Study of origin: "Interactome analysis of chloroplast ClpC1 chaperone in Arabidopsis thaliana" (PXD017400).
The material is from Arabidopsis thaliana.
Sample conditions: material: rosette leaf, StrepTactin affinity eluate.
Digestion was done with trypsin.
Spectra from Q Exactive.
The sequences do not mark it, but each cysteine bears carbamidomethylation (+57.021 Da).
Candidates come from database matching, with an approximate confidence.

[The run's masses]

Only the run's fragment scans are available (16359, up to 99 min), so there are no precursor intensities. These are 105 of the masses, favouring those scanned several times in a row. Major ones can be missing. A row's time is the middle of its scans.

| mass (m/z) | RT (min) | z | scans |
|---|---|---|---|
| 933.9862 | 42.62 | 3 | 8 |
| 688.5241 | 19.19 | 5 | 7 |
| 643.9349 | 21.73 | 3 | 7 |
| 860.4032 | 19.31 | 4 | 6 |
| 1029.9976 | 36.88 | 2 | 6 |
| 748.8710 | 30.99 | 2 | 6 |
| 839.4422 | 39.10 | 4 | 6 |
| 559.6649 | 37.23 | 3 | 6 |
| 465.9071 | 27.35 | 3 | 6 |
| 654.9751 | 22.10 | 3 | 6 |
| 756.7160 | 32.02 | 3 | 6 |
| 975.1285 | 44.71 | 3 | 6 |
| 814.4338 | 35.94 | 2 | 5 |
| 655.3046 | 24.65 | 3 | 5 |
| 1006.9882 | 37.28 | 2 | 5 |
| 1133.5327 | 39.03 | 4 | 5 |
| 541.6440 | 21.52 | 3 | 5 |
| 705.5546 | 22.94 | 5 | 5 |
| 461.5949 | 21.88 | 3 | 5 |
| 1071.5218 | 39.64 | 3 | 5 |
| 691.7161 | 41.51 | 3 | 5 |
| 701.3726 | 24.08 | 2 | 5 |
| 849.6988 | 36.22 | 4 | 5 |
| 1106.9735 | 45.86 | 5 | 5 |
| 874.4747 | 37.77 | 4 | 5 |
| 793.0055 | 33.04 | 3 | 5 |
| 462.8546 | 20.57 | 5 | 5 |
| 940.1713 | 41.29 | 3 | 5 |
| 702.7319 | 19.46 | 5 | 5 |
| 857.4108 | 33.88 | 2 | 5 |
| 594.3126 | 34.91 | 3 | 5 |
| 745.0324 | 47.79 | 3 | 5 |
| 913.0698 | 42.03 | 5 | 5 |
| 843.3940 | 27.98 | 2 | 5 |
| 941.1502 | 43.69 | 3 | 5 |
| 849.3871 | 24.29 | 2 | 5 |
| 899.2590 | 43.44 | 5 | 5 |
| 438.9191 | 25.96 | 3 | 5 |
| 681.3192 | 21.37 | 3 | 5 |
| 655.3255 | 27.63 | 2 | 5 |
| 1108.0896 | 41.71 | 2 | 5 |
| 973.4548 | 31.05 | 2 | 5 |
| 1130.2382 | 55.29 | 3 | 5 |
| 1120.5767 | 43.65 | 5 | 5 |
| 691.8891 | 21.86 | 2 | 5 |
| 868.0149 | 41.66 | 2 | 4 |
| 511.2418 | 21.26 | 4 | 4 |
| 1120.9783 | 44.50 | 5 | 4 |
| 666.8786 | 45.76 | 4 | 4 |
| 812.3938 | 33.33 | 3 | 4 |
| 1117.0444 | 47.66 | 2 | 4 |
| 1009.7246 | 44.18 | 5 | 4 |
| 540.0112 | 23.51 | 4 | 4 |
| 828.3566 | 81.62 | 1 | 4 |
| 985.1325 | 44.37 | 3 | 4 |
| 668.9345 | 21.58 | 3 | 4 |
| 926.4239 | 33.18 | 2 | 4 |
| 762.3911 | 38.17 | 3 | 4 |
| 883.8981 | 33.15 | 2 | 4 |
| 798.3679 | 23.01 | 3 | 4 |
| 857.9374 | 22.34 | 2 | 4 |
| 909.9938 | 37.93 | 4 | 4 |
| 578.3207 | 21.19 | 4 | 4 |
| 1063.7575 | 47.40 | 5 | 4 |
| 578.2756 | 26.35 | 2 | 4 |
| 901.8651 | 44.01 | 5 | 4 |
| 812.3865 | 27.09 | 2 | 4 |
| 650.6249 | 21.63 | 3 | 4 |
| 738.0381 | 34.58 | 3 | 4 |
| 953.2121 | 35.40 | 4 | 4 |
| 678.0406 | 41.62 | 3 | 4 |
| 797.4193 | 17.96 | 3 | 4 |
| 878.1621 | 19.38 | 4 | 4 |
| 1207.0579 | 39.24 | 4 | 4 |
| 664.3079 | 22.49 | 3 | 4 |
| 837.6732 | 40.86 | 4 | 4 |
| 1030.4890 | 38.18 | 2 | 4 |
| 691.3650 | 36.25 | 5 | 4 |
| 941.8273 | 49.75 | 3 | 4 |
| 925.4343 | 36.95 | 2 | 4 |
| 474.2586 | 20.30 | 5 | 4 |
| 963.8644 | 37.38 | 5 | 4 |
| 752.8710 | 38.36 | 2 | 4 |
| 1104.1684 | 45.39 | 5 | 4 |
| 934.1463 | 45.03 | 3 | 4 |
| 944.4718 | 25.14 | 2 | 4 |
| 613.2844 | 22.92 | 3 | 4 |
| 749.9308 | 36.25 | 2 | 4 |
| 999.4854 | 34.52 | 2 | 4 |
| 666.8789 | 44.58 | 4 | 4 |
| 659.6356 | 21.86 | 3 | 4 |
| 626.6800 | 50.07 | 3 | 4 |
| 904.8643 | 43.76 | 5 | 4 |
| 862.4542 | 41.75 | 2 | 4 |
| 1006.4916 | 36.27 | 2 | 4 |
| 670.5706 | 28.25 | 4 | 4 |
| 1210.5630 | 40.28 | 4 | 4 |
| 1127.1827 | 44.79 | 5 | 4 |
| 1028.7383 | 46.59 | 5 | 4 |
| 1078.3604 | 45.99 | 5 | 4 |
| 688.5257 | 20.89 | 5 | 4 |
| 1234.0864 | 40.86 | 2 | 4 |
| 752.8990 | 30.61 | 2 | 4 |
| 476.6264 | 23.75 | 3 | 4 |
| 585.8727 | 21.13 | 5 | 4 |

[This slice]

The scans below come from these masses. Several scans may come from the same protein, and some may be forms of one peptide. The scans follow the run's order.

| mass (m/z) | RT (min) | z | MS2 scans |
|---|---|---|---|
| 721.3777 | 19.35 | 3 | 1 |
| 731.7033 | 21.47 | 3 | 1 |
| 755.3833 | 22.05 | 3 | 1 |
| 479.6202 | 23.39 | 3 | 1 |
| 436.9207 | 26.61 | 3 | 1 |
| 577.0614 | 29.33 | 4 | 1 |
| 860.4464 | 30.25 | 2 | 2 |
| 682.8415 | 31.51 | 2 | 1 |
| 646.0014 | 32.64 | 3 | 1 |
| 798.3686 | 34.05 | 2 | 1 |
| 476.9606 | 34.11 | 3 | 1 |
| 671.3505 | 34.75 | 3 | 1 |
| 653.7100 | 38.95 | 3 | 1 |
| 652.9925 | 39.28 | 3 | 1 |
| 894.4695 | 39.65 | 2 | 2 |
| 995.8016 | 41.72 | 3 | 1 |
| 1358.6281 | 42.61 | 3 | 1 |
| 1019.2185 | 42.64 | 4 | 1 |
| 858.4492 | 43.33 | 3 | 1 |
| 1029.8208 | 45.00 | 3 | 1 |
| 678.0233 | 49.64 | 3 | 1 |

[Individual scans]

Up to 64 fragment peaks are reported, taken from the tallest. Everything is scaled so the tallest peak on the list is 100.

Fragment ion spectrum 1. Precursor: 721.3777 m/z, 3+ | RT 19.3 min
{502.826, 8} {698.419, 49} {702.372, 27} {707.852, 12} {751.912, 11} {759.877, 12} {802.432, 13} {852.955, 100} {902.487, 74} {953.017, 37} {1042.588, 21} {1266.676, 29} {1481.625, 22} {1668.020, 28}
Candidates: {"ADATVTTVHSHTKDPEAIIR": "90%"}
Source protein: Bifunctional protein FolD 2 (FOLD2, Q9LHH7)
Fragment matches: {"698.419": "y6", "1042.588": "y9", "1266.676": "y11", "702.372": "y12^2", "751.912": "y13^2", "802.432": "y14^2", "852.955": "y15^2", "902.487": "y16^2", "953.017": "y17^2"}

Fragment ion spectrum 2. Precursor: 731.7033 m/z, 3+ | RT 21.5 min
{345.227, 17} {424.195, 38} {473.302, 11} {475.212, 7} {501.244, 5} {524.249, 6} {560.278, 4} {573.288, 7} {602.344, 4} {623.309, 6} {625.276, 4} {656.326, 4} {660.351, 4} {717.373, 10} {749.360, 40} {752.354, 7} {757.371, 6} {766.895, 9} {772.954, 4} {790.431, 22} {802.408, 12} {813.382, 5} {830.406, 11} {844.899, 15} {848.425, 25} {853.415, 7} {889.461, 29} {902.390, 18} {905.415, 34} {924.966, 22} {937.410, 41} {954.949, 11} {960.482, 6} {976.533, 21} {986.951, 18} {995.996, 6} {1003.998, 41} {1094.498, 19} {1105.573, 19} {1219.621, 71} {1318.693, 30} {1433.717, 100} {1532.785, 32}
Candidates: {"SVSAASSAVDVNESVTSEKPTK": "99%"}
Source protein: 2-C-methyl-D-erythritol 2,4-cyclodiphosphate synthase, chloroplastic (ISPF, Q9CAK8)
Fragment matches: {"602.344": "y5", "790.431": "y7", "976.533": "y9", "1105.573": "y10", "1219.621": "y11", "1318.693": "y12", "1433.717": "y13", "1532.785": "y14", "766.895": "y14^2", "802.408": "y15^2", "924.966": "y18^2", "960.482": "y19^2", "1003.998": "y20^2"}

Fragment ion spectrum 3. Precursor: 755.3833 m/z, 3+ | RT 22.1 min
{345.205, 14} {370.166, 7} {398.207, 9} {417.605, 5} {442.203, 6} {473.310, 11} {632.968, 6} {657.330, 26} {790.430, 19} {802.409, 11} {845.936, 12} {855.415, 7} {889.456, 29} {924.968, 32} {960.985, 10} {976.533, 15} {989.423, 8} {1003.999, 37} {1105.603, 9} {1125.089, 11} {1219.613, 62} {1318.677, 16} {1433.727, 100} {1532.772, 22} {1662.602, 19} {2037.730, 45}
Against scan 2, the neutral mass is about 71.04 Da heavier. Shared peaks include that scan's y9, y11, y12, y13, y14, y15^2, y18^2 and y20^2.
Candidates: {"ASVSAASSAVDVNESVTSEKPTK": "99%"}
Source protein: 2-C-methyl-D-erythritol 2,4-cyclodiphosphate synthase, chloroplastic (ISPF, Q9CAK8)
Fragment matches: {"473.310": "y4", "790.430": "y7", "976.533": "y9", "1219.613": "y11", "1318.677": "y12", "1433.727": "y13", "1532.772": "y14", "802.409": "y15^2", "845.936": "y16^2", "889.456": "y17^2", "924.968": "y18^2", "1003.999": "y20^2", "398.207": "b5-18"}

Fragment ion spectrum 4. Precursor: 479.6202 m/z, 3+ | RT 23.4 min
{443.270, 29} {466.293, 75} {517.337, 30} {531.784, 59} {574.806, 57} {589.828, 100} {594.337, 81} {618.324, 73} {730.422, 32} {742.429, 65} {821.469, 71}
Candidates: {"KLQFVNLQYKR": "90%"}
Source protein: Large ribosomal subunit protein bL28c (RPL28, O22795)
Fragment matches: {"594.337": "y4", "821.469": "y6", "730.422": "b6", "589.828": "y9-17^2"}

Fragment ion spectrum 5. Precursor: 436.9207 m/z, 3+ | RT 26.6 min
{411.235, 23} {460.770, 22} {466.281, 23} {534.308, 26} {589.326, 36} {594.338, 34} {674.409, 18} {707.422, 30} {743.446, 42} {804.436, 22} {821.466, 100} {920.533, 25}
Candidates: {"LQFVNLQYKR": "99%"}
Source protein: Large ribosomal subunit protein bL28c (RPL28, O22795)
Fragment matches: {"466.281": "y3", "594.338": "y4", "707.422": "y5", "821.466": "y6", "411.235": "y6^2", "920.533": "y7", "460.770": "y7^2", "534.308": "y8^2", "804.436": "y6-17"}

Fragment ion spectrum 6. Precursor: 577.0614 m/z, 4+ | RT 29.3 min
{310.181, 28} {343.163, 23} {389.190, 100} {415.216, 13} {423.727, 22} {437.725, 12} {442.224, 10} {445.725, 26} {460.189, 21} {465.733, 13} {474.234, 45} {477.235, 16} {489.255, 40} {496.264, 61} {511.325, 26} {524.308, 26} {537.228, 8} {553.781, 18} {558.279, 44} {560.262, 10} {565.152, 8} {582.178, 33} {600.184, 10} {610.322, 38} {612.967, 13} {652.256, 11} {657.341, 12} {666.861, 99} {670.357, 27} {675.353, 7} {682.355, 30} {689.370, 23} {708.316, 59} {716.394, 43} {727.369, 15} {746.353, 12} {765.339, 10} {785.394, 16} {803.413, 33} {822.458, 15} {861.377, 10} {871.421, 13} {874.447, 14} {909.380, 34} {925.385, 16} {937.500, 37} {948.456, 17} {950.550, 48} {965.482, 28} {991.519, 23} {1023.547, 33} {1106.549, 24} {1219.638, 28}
Candidates: {"LQKENNFVILDVRPEAEYK": "90%"}
Source protein: Rhodanese-like domain-containing protein 14, chloroplastic (At4g27700, Q94A65)
Fragment matches: {"310.181": "y2", "991.519": "y8", "496.264": "y8^2", "1106.549": "y9", "553.781": "y9^2", "1219.638": "y10", "610.322": "y10^2", "666.861": "y11^2", "716.394": "y12^2", "727.369": "b6", "874.447": "b7", "437.725": "b7^2", "1023.547": "y17-18^2"}

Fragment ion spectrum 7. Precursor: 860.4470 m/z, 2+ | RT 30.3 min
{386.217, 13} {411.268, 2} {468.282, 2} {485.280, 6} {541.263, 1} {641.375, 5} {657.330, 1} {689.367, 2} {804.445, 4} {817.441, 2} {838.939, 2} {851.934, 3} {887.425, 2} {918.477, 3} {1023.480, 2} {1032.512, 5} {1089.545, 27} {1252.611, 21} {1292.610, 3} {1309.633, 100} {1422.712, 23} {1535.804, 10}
Candidates: {"SPLIGYGNNYGVVPNR": "99%"}
Source protein: HnRNP-like protein (At4g26650, Q9SU99)
Fragment matches: {"386.217": "y3", "485.280": "y4", "641.375": "y6", "804.445": "y7", "918.477": "y8", "1032.512": "y9", "1089.545": "y10", "1252.611": "y11", "1309.633": "y12", "1422.712": "y13", "1535.804": "y14", "411.268": "b4", "468.282": "b5", "1292.610": "y12-17", "851.934": "precursor-17^2"}

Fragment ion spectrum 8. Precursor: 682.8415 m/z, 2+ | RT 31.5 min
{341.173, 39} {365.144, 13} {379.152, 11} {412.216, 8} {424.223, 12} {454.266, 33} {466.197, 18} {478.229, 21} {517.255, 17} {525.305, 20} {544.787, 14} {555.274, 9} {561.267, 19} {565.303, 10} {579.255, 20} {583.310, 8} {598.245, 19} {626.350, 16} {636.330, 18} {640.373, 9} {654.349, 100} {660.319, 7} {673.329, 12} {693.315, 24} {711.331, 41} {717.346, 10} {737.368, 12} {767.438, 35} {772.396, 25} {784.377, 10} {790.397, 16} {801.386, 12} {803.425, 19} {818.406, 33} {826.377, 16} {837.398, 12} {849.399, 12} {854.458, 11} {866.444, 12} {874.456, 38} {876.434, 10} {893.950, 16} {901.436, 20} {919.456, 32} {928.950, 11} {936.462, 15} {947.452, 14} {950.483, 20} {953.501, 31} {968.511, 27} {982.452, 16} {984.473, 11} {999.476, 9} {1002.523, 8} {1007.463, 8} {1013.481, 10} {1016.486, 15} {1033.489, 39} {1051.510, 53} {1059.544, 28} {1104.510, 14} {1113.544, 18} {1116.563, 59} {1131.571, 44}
Candidates: {"ALEPSGVISNYTN": "99%"}
Source protein: Allene oxide cyclase 2, chloroplastic (AOC2, Q9LS02)
Fragment matches: {"598.245": "y5", "711.331": "y6", "1051.510": "y10", "555.274": "b6", "654.349": "b7", "767.438": "b8", "854.458": "b9", "968.511": "b10", "1131.571": "b11", "693.315": "y6-18", "849.399": "y8-18", "1033.489": "y10-18", "636.330": "b7-18", "950.483": "b10-18", "1113.544": "b11-18", "626.350": "a7", "365.144": "int SNY", "454.266": "int PSGVI", "466.197": "int SNYT", "478.229": "int ISNY"}

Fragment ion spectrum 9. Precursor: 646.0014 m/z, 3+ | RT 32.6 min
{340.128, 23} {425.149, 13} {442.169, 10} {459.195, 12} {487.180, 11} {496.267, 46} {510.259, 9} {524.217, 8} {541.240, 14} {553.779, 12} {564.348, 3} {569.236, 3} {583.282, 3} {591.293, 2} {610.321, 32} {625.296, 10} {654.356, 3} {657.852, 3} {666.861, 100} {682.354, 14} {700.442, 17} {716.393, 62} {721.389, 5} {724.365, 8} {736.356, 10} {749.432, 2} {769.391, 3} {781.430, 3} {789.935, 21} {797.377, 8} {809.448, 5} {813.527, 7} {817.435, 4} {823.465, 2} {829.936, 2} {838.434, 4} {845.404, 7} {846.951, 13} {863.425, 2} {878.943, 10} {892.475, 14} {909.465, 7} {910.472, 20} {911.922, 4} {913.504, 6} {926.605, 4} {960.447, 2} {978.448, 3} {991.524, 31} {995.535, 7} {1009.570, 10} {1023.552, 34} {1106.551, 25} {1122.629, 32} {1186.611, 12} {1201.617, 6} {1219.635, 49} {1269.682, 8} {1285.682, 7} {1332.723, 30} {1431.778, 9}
Compared with scan 6, this peptide measures about 369.23 Da lighter. Shared peaks include scan 6's y8, y8^2, y9, y9^2, y10, y10^2, y11^2 and y12^2.
Candidates: {"ENNFVILDVRPEAEYK": "99%"}
Source protein: Rhodanese-like domain-containing protein 14, chloroplastic (At4g27700, Q94A65)
Fragment matches: {"510.259": "y4", "736.356": "y6", "991.524": "y8", "496.267": "y8^2", "1106.551": "y9", "553.779": "y9^2", "1219.635": "y10", "610.321": "y10^2", "1332.723": "y11", "666.861": "y11^2", "1431.778": "y12", "716.393": "y12^2", "789.935": "y13^2", "846.951": "y14^2", "1201.617": "y10-18", "657.852": "y11-18^2", "781.430": "y13-17^2", "838.434": "y14-17^2", "340.128": "b3-18"}
Another precursor seems to contribute: AERPELLTVILPQSLKK, charge 3, m/z 645.73; its peaks: b5 583.282, y6 700.442, y7 813.527, y8 926.605, b9 1009.570

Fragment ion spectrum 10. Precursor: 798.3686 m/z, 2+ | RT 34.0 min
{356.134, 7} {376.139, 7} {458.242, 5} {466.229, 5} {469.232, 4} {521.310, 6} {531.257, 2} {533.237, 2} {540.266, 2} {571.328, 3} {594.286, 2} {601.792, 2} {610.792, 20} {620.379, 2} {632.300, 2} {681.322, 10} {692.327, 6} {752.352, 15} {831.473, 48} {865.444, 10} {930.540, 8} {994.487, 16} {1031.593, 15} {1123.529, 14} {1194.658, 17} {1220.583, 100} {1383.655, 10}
Candidates: {"DPYPEEIASQFGDK": "99%"}
Source protein: Probable pterin-4-alpha-carbinolamine dehydratase, chloroplastic (ATP1, Q9LU63)
Fragment matches: {"466.229": "y4", "594.286": "y5", "681.322": "y6", "752.352": "y7", "865.444": "y8", "994.487": "y9", "1123.529": "y10", "1220.583": "y11", "610.792": "y11^2", "1383.655": "y12", "692.327": "y12^2", "601.792": "y11-18^2", "469.232": "int PEEI", "540.266": "int PEEIA"}

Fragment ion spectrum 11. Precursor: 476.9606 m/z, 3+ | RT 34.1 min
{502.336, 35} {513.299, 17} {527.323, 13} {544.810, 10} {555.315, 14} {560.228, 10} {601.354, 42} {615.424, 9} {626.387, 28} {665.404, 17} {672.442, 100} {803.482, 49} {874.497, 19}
Candidates: {"VKLGDIMGLLNKK": "99%"}
Source protein: Large ribosomal subunit protein bL19cy (At5g47190, Q8RXX5)
Fragment matches: {"502.336": "y4", "615.424": "y5", "672.442": "y6", "803.482": "y7", "544.810": "y10^2", "601.354": "y11^2", "665.404": "y12^2", "513.299": "b5", "626.387": "b6"}

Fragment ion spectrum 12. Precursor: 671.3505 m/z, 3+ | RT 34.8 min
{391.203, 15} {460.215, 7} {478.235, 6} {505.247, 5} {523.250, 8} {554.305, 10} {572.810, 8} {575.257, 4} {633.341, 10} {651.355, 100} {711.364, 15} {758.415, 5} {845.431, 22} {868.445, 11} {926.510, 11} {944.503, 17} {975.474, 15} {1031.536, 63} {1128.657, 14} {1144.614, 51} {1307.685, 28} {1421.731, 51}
Candidates: {"YLNSINYLSVGHPPFYK": "99%"}
Source protein: NAD(P)H-quinone oxidoreductase subunit O, chloroplastic (ndhO, Q9S829)
Fragment matches: {"554.305": "y4", "651.355": "y5", "845.431": "y7", "944.503": "y8", "1031.536": "y9", "1144.614": "y10", "572.810": "y10^2", "1307.685": "y11", "1421.731": "y12", "711.364": "y12^2", "868.445": "y15^2", "391.203": "b3", "478.235": "b4", "460.215": "b4-18", "505.247": "int PPFY"}

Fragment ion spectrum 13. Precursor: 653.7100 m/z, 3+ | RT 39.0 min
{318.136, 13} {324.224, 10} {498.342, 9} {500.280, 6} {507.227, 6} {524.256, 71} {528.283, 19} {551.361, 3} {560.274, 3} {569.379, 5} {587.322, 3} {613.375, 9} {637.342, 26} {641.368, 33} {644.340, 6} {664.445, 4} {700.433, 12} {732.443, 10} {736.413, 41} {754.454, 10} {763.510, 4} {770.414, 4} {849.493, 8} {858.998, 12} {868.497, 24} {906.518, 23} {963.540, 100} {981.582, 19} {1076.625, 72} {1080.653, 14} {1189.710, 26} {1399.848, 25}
Candidates: {"LEPGYPLIIGGIVIPHDR": "99%"}
Source protein: 2-C-methyl-D-erythritol 2,4-cyclodiphosphate synthase, chloroplastic (ISPF, Q9CAK8)
Fragment matches: {"524.256": "y4", "637.342": "y5", "736.413": "y6", "849.493": "y7", "906.518": "y8", "963.540": "y9", "1076.625": "y10", "1189.710": "y11", "1399.848": "y13", "700.433": "y13^2", "858.998": "y16^2", "560.274": "b5", "770.414": "b7", "528.283": "int PGYPL", "551.361": "int PLIIGG", "641.368": "int PGYPLI"}

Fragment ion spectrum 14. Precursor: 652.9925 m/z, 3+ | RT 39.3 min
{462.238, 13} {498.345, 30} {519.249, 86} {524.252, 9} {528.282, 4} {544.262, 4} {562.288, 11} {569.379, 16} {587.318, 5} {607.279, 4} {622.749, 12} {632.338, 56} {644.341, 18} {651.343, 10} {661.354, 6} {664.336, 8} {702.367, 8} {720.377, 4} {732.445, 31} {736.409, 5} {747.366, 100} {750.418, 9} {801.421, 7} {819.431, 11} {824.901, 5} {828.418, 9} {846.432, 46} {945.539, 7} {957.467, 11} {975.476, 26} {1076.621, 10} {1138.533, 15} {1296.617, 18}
Candidates: {"VLFSDVSAYEVDLGTDAR": "99%"}
Source protein: 10 kDa chaperonin 2, chloroplastic (CPN10-2, O80504)
Fragment matches: {"462.238": "y4", "519.249": "y5", "632.338": "y6", "747.366": "y7", "846.432": "y8", "975.476": "y9", "1138.533": "y10", "1296.617": "y12", "562.288": "b5", "661.354": "b6", "819.431": "b8", "828.418": "y8-18", "957.467": "y9-18", "801.421": "b8-18"}

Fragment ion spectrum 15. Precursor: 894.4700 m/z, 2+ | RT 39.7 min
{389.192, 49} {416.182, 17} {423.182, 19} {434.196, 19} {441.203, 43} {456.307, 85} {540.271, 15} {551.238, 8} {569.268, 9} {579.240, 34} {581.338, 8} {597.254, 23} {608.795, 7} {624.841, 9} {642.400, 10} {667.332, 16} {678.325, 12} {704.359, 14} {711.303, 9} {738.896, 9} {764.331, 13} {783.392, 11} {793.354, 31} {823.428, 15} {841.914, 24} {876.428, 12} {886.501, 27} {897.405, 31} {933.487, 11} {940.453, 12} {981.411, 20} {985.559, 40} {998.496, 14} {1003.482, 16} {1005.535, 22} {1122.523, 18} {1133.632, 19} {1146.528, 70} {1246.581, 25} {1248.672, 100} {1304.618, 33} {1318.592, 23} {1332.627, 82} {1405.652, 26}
Candidates: unassigned

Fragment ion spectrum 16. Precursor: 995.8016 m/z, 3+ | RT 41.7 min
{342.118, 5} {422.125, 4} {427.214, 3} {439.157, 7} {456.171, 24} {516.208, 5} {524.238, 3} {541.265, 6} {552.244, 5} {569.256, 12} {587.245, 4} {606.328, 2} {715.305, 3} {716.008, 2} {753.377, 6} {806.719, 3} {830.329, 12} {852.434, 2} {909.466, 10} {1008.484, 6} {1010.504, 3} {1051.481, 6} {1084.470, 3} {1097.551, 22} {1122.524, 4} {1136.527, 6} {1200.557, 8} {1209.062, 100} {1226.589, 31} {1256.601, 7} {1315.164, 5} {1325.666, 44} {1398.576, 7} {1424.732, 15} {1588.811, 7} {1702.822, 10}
Candidates: {"NPEDIPW(+31.99)AEAGADYVVESTGVFTDKDK": "85%"}
Source protein: Glyceraldehyde-3-phosphate dehydrogenase GAPC1, cytosolic (GAPC1, P25858)
Fragment matches: {"753.377": "y6", "852.434": "y7", "909.466": "y8", "1010.504": "y9", "1097.551": "y10", "1226.589": "y11", "1325.666": "y12", "1424.732": "y13", "1702.822": "y15", "1051.481": "y20^2", "1209.062": "y22^2", "456.171": "b4", "569.256": "b5", "1084.470": "b9", "1398.576": "b13", "1200.557": "y22-17^2", "1256.601": "y23-18^2", "541.265": "a5", "516.208": "int PW(+31.99)AE", "587.245": "int PW(+31.99)AEA"}

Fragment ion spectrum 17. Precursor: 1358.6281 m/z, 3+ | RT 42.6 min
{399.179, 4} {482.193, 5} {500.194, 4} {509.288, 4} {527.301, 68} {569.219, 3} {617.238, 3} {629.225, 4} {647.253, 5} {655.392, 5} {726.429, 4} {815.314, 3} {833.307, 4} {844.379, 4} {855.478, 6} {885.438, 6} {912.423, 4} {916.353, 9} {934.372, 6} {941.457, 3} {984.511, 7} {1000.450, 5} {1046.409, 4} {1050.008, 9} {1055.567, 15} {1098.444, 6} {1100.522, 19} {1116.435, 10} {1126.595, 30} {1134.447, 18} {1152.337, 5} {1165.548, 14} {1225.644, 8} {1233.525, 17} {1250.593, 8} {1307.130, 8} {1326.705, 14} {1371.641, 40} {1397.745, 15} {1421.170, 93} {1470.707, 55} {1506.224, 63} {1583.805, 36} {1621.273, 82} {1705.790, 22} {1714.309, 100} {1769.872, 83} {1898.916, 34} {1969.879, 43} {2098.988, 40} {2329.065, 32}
Candidates: {"AEESTEGETEAVVENAVETEAEGEGEATVAAEEAKPPWK": "99%"}
Source protein: Large ribosomal subunit protein bL19cy (At5g47190, Q8RXX5)
Fragment matches: {"527.301": "y4", "655.392": "y5", "726.429": "y6", "855.478": "y7", "984.511": "y8", "1055.567": "y9", "1126.595": "y10", "1225.644": "y11", "1326.705": "y12", "1397.745": "y13", "1583.805": "y15", "1769.872": "y17", "885.438": "y17^2", "1898.916": "y18", "2098.988": "y20", "1050.008": "y20^2", "1100.522": "y21^2", "2329.065": "y22", "1307.130": "y25^2", "1371.641": "y26^2", "1421.170": "y27^2", "1470.707": "y28^2", "1506.224": "y29^2", "1621.273": "y31^2", "1714.309": "y33^2", "647.253": "b6", "833.307": "b8", "934.372": "b9", "1134.447": "b11", "1233.525": "b12", "509.288": "y4-18", "941.457": "y18-17^2", "1705.790": "y33-17^2", "500.194": "b5-18", "815.314": "b8-18", "916.353": "b9-18", "1116.435": "b11-18"}

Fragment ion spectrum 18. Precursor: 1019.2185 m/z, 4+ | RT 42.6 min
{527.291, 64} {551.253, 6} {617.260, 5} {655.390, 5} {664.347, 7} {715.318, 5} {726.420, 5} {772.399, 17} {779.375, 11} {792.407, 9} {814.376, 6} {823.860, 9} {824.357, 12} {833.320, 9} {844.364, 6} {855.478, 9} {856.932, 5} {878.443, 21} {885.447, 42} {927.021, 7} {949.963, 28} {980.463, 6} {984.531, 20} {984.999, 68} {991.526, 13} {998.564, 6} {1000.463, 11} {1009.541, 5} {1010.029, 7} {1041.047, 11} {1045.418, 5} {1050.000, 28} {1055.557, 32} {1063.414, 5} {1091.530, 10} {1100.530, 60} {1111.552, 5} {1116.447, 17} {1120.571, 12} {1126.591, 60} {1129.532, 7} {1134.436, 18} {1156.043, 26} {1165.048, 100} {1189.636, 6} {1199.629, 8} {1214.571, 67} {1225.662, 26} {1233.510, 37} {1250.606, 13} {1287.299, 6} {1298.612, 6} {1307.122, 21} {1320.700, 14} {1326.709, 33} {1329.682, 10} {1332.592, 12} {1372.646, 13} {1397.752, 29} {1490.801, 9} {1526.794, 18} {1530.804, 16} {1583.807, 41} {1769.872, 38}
Same neutral mass as scan 17, in a different charge state and at about the same time. Recurring here: scan 17's y12, y13, y15, y17, y17^2, y20^2, y21^2 and y25^2.
Candidates: {"AEESTEGETEAVVENAVETEAEGEGEATVAAEEAKPPWK": "99%"}
Source protein: Large ribosomal subunit protein bL19cy (At5g47190, Q8RXX5)
Fragment matches: {"527.291": "y4", "655.390": "y5", "726.420": "y6", "855.478": "y7", "984.531": "y8", "1055.557": "y9", "1126.591": "y10", "1225.662": "y11", "1326.709": "y12", "1397.752": "y13", "1526.794": "y14", "1583.807": "y15", "792.407": "y15^2", "856.932": "y16^2", "1769.872": "y17", "885.447": "y17^2", "949.963": "y18^2", "1050.000": "y20^2", "1100.530": "y21^2", "1165.048": "y22^2", "1214.571": "y23^2", "1307.122": "y25^2", "833.320": "b8", "1063.414": "b10", "1134.436": "b11", "1233.510": "b12", "1332.592": "b13", "1091.530": "y21-18^2", "1156.043": "y22-18^2", "1298.612": "y25-17^2", "1116.447": "b11-18"}

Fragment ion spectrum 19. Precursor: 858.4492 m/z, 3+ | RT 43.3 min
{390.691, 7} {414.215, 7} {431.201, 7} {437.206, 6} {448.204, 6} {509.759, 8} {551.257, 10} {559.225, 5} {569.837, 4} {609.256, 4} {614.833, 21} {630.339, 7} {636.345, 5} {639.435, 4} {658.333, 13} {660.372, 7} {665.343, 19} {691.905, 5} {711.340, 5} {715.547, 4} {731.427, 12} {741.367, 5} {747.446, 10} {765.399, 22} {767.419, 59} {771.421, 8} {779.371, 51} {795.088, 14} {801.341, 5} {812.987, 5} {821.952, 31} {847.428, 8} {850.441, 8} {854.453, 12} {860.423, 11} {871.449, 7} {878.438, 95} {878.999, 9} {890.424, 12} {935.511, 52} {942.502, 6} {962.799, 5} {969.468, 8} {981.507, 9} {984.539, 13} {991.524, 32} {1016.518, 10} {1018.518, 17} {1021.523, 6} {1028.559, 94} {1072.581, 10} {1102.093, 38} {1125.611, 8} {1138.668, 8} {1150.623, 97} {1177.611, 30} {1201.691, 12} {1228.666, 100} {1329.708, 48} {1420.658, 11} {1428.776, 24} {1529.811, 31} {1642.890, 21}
Candidates: {"DGTPFWNLLTVTPIKDDQGNTIK": "99%"}
Source protein: Phototropin-2 (PHOT2, P93025)
Fragment matches: {"660.372": "y6", "890.424": "y8", "1018.518": "y9", "509.759": "y9^2", "1228.666": "y11", "614.833": "y11^2", "1329.708": "y12", "665.343": "y12^2", "1428.776": "y13", "1529.811": "y14", "765.399": "y14^2", "1642.890": "y15", "821.952": "y15^2", "935.511": "y17^2", "1028.559": "y18^2", "1102.093": "y19^2", "1150.623": "y20^2", "767.419": "y20^3", "1021.523": "b18^2", "437.206": "y8-17^2", "414.215": "int WNL", "658.333": "int PFWNL", "771.421": "int PFWNLL"}

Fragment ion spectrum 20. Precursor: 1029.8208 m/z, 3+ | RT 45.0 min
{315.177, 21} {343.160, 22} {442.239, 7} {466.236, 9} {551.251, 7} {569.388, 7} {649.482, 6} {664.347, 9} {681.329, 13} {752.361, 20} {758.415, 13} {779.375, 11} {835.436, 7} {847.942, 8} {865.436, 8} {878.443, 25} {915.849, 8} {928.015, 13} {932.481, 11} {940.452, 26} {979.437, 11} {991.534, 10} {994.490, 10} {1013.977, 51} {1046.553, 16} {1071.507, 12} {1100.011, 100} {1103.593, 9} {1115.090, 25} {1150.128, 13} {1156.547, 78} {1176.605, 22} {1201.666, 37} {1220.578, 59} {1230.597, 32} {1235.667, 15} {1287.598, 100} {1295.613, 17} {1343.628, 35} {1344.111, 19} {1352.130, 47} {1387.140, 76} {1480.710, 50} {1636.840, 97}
Relative to scan 10, the neutral mass is about 1491.72 Da heavier. Recurring here: scan 10's y4, y6, y7, y8, y9 and y11.
Candidates: {"SNLAQDFLGDFGARDPYPEEIASQFGDK": "99%"}
Source protein: Probable pterin-4-alpha-carbinolamine dehydratase, chloroplastic (ATP1, Q9LU63)
Fragment matches: {"466.236": "y4", "681.329": "y6", "752.361": "y7", "865.436": "y8", "994.490": "y9", "1220.578": "y11", "1480.710": "y13", "940.452": "y17^2", "1013.977": "y18^2", "1071.507": "y19^2", "1100.011": "y20^2", "1156.547": "y21^2", "1287.598": "y23^2", "1387.140": "y25^2"}

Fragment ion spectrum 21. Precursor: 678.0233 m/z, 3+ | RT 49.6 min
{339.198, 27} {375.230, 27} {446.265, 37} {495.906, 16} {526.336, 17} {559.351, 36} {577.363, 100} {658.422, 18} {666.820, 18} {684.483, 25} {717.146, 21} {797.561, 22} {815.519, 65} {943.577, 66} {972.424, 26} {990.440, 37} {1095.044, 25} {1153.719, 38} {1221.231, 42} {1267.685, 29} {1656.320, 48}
Candidates: {"DLGGTSTTQEVVDAVIAKLD": "90%"}
Source protein: Isocitrate dehydrogenase [NAD] regulatory subunit 1, mitochondrial (IDH1, Q8LFC0)
Fragment matches: {"375.230": "y3", "446.265": "y4", "559.351": "y5", "658.422": "y6", "990.440": "b10"}

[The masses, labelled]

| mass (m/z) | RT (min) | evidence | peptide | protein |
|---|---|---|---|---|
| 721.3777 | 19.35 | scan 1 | ADATVTTVHSHTKDPEAIIR | FOLD2 |
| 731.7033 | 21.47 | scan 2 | SVSAASSAVDVNESVTSEKPTK | ISPF |
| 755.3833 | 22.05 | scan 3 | ASVSAASSAVDVNESVTSEKPTK | ISPF |
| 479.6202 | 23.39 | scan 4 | KLQFVNLQYKR | RPL28 |
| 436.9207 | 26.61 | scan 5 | LQFVNLQYKR | RPL28 |
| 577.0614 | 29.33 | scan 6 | LQKENNFVILDVRPEAEYK | At4g27700 |
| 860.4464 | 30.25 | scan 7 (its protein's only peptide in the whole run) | SPLIGYGNNYGVVPNR | HnRNP-like protein (Q9SU99) (rests on one peptide) |
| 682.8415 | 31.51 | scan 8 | ALEPSGVISNYTN | AOC2 |
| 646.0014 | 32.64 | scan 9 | ENNFVILDVRPEAEYK | At4g27700 |
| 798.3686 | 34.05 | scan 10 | DPYPEEIASQFGDK | ATP1 |
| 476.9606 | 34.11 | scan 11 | VKLGDIMGLLNKK | At5g47190 |
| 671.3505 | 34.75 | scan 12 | YLNSINYLSVGHPPFYK | ndhO |
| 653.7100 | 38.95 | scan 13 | LEPGYPLIIGGIVIPHDR | ISPF |
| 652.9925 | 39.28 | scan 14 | VLFSDVSAYEVDLGTDAR | CPN10-2 |
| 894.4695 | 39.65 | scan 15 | no label | - |
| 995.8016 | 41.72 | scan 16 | NPEDIPW(+31.99)AEAGADYVVESTGVFTDKDK | GAPC1 |
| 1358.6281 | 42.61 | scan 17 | AEESTEGETEAVVENAVETEAEGEGEATVAAEEAKPPWK | At5g47190 |
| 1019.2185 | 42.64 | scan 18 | AEESTEGETEAVVENAVETEAEGEGEATVAAEEAKPPWK | At5g47190 |
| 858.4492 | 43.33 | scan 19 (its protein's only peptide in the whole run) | DGTPFWNLLTVTPIKDDQGNTIK | PHOT2 (rests on one peptide) |
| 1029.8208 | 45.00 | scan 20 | SNLAQDFLGDFGARDPYPEEIASQFGDK | ATP1 |
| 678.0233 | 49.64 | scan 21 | DLGGTSTTQEVVDAVIAKLD | IDH1 |

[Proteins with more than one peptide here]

- Scans 2, 3 and 13: 3 peptides of 2-C-methyl-D-erythritol 2,4-cyclodiphosphate synthase, chloroplastic (ISPF, Q9CAK8). These scans cover residues 49-71 and 86-103 of its 231 residues.
- Scans 4 and 5: 2 peptides of Large ribosomal subunit protein bL28c (RPL28, O22795). These scans cover residues 92-102 of its 143 residues.
- Scans 6 and 9: 2 peptides of Rhodanese-like domain-containing protein 14, chloroplastic (At4g27700, Q94A65). These scans cover residues 85-103 of its 224 residues.
- Scans 10 and 20: 2 peptides of Probable pterin-4-alpha-carbinolamine dehydratase, chloroplastic (ATP1, Q9LU63). These scans cover residues 51-78 of its 220 residues.
- Scans 11, 17 and 18: 2 peptides of Large ribosomal subunit protein bL19cy (At5g47190, Q8RXX5). These scans cover residues 72-110 and 113-125 of its 229 residues.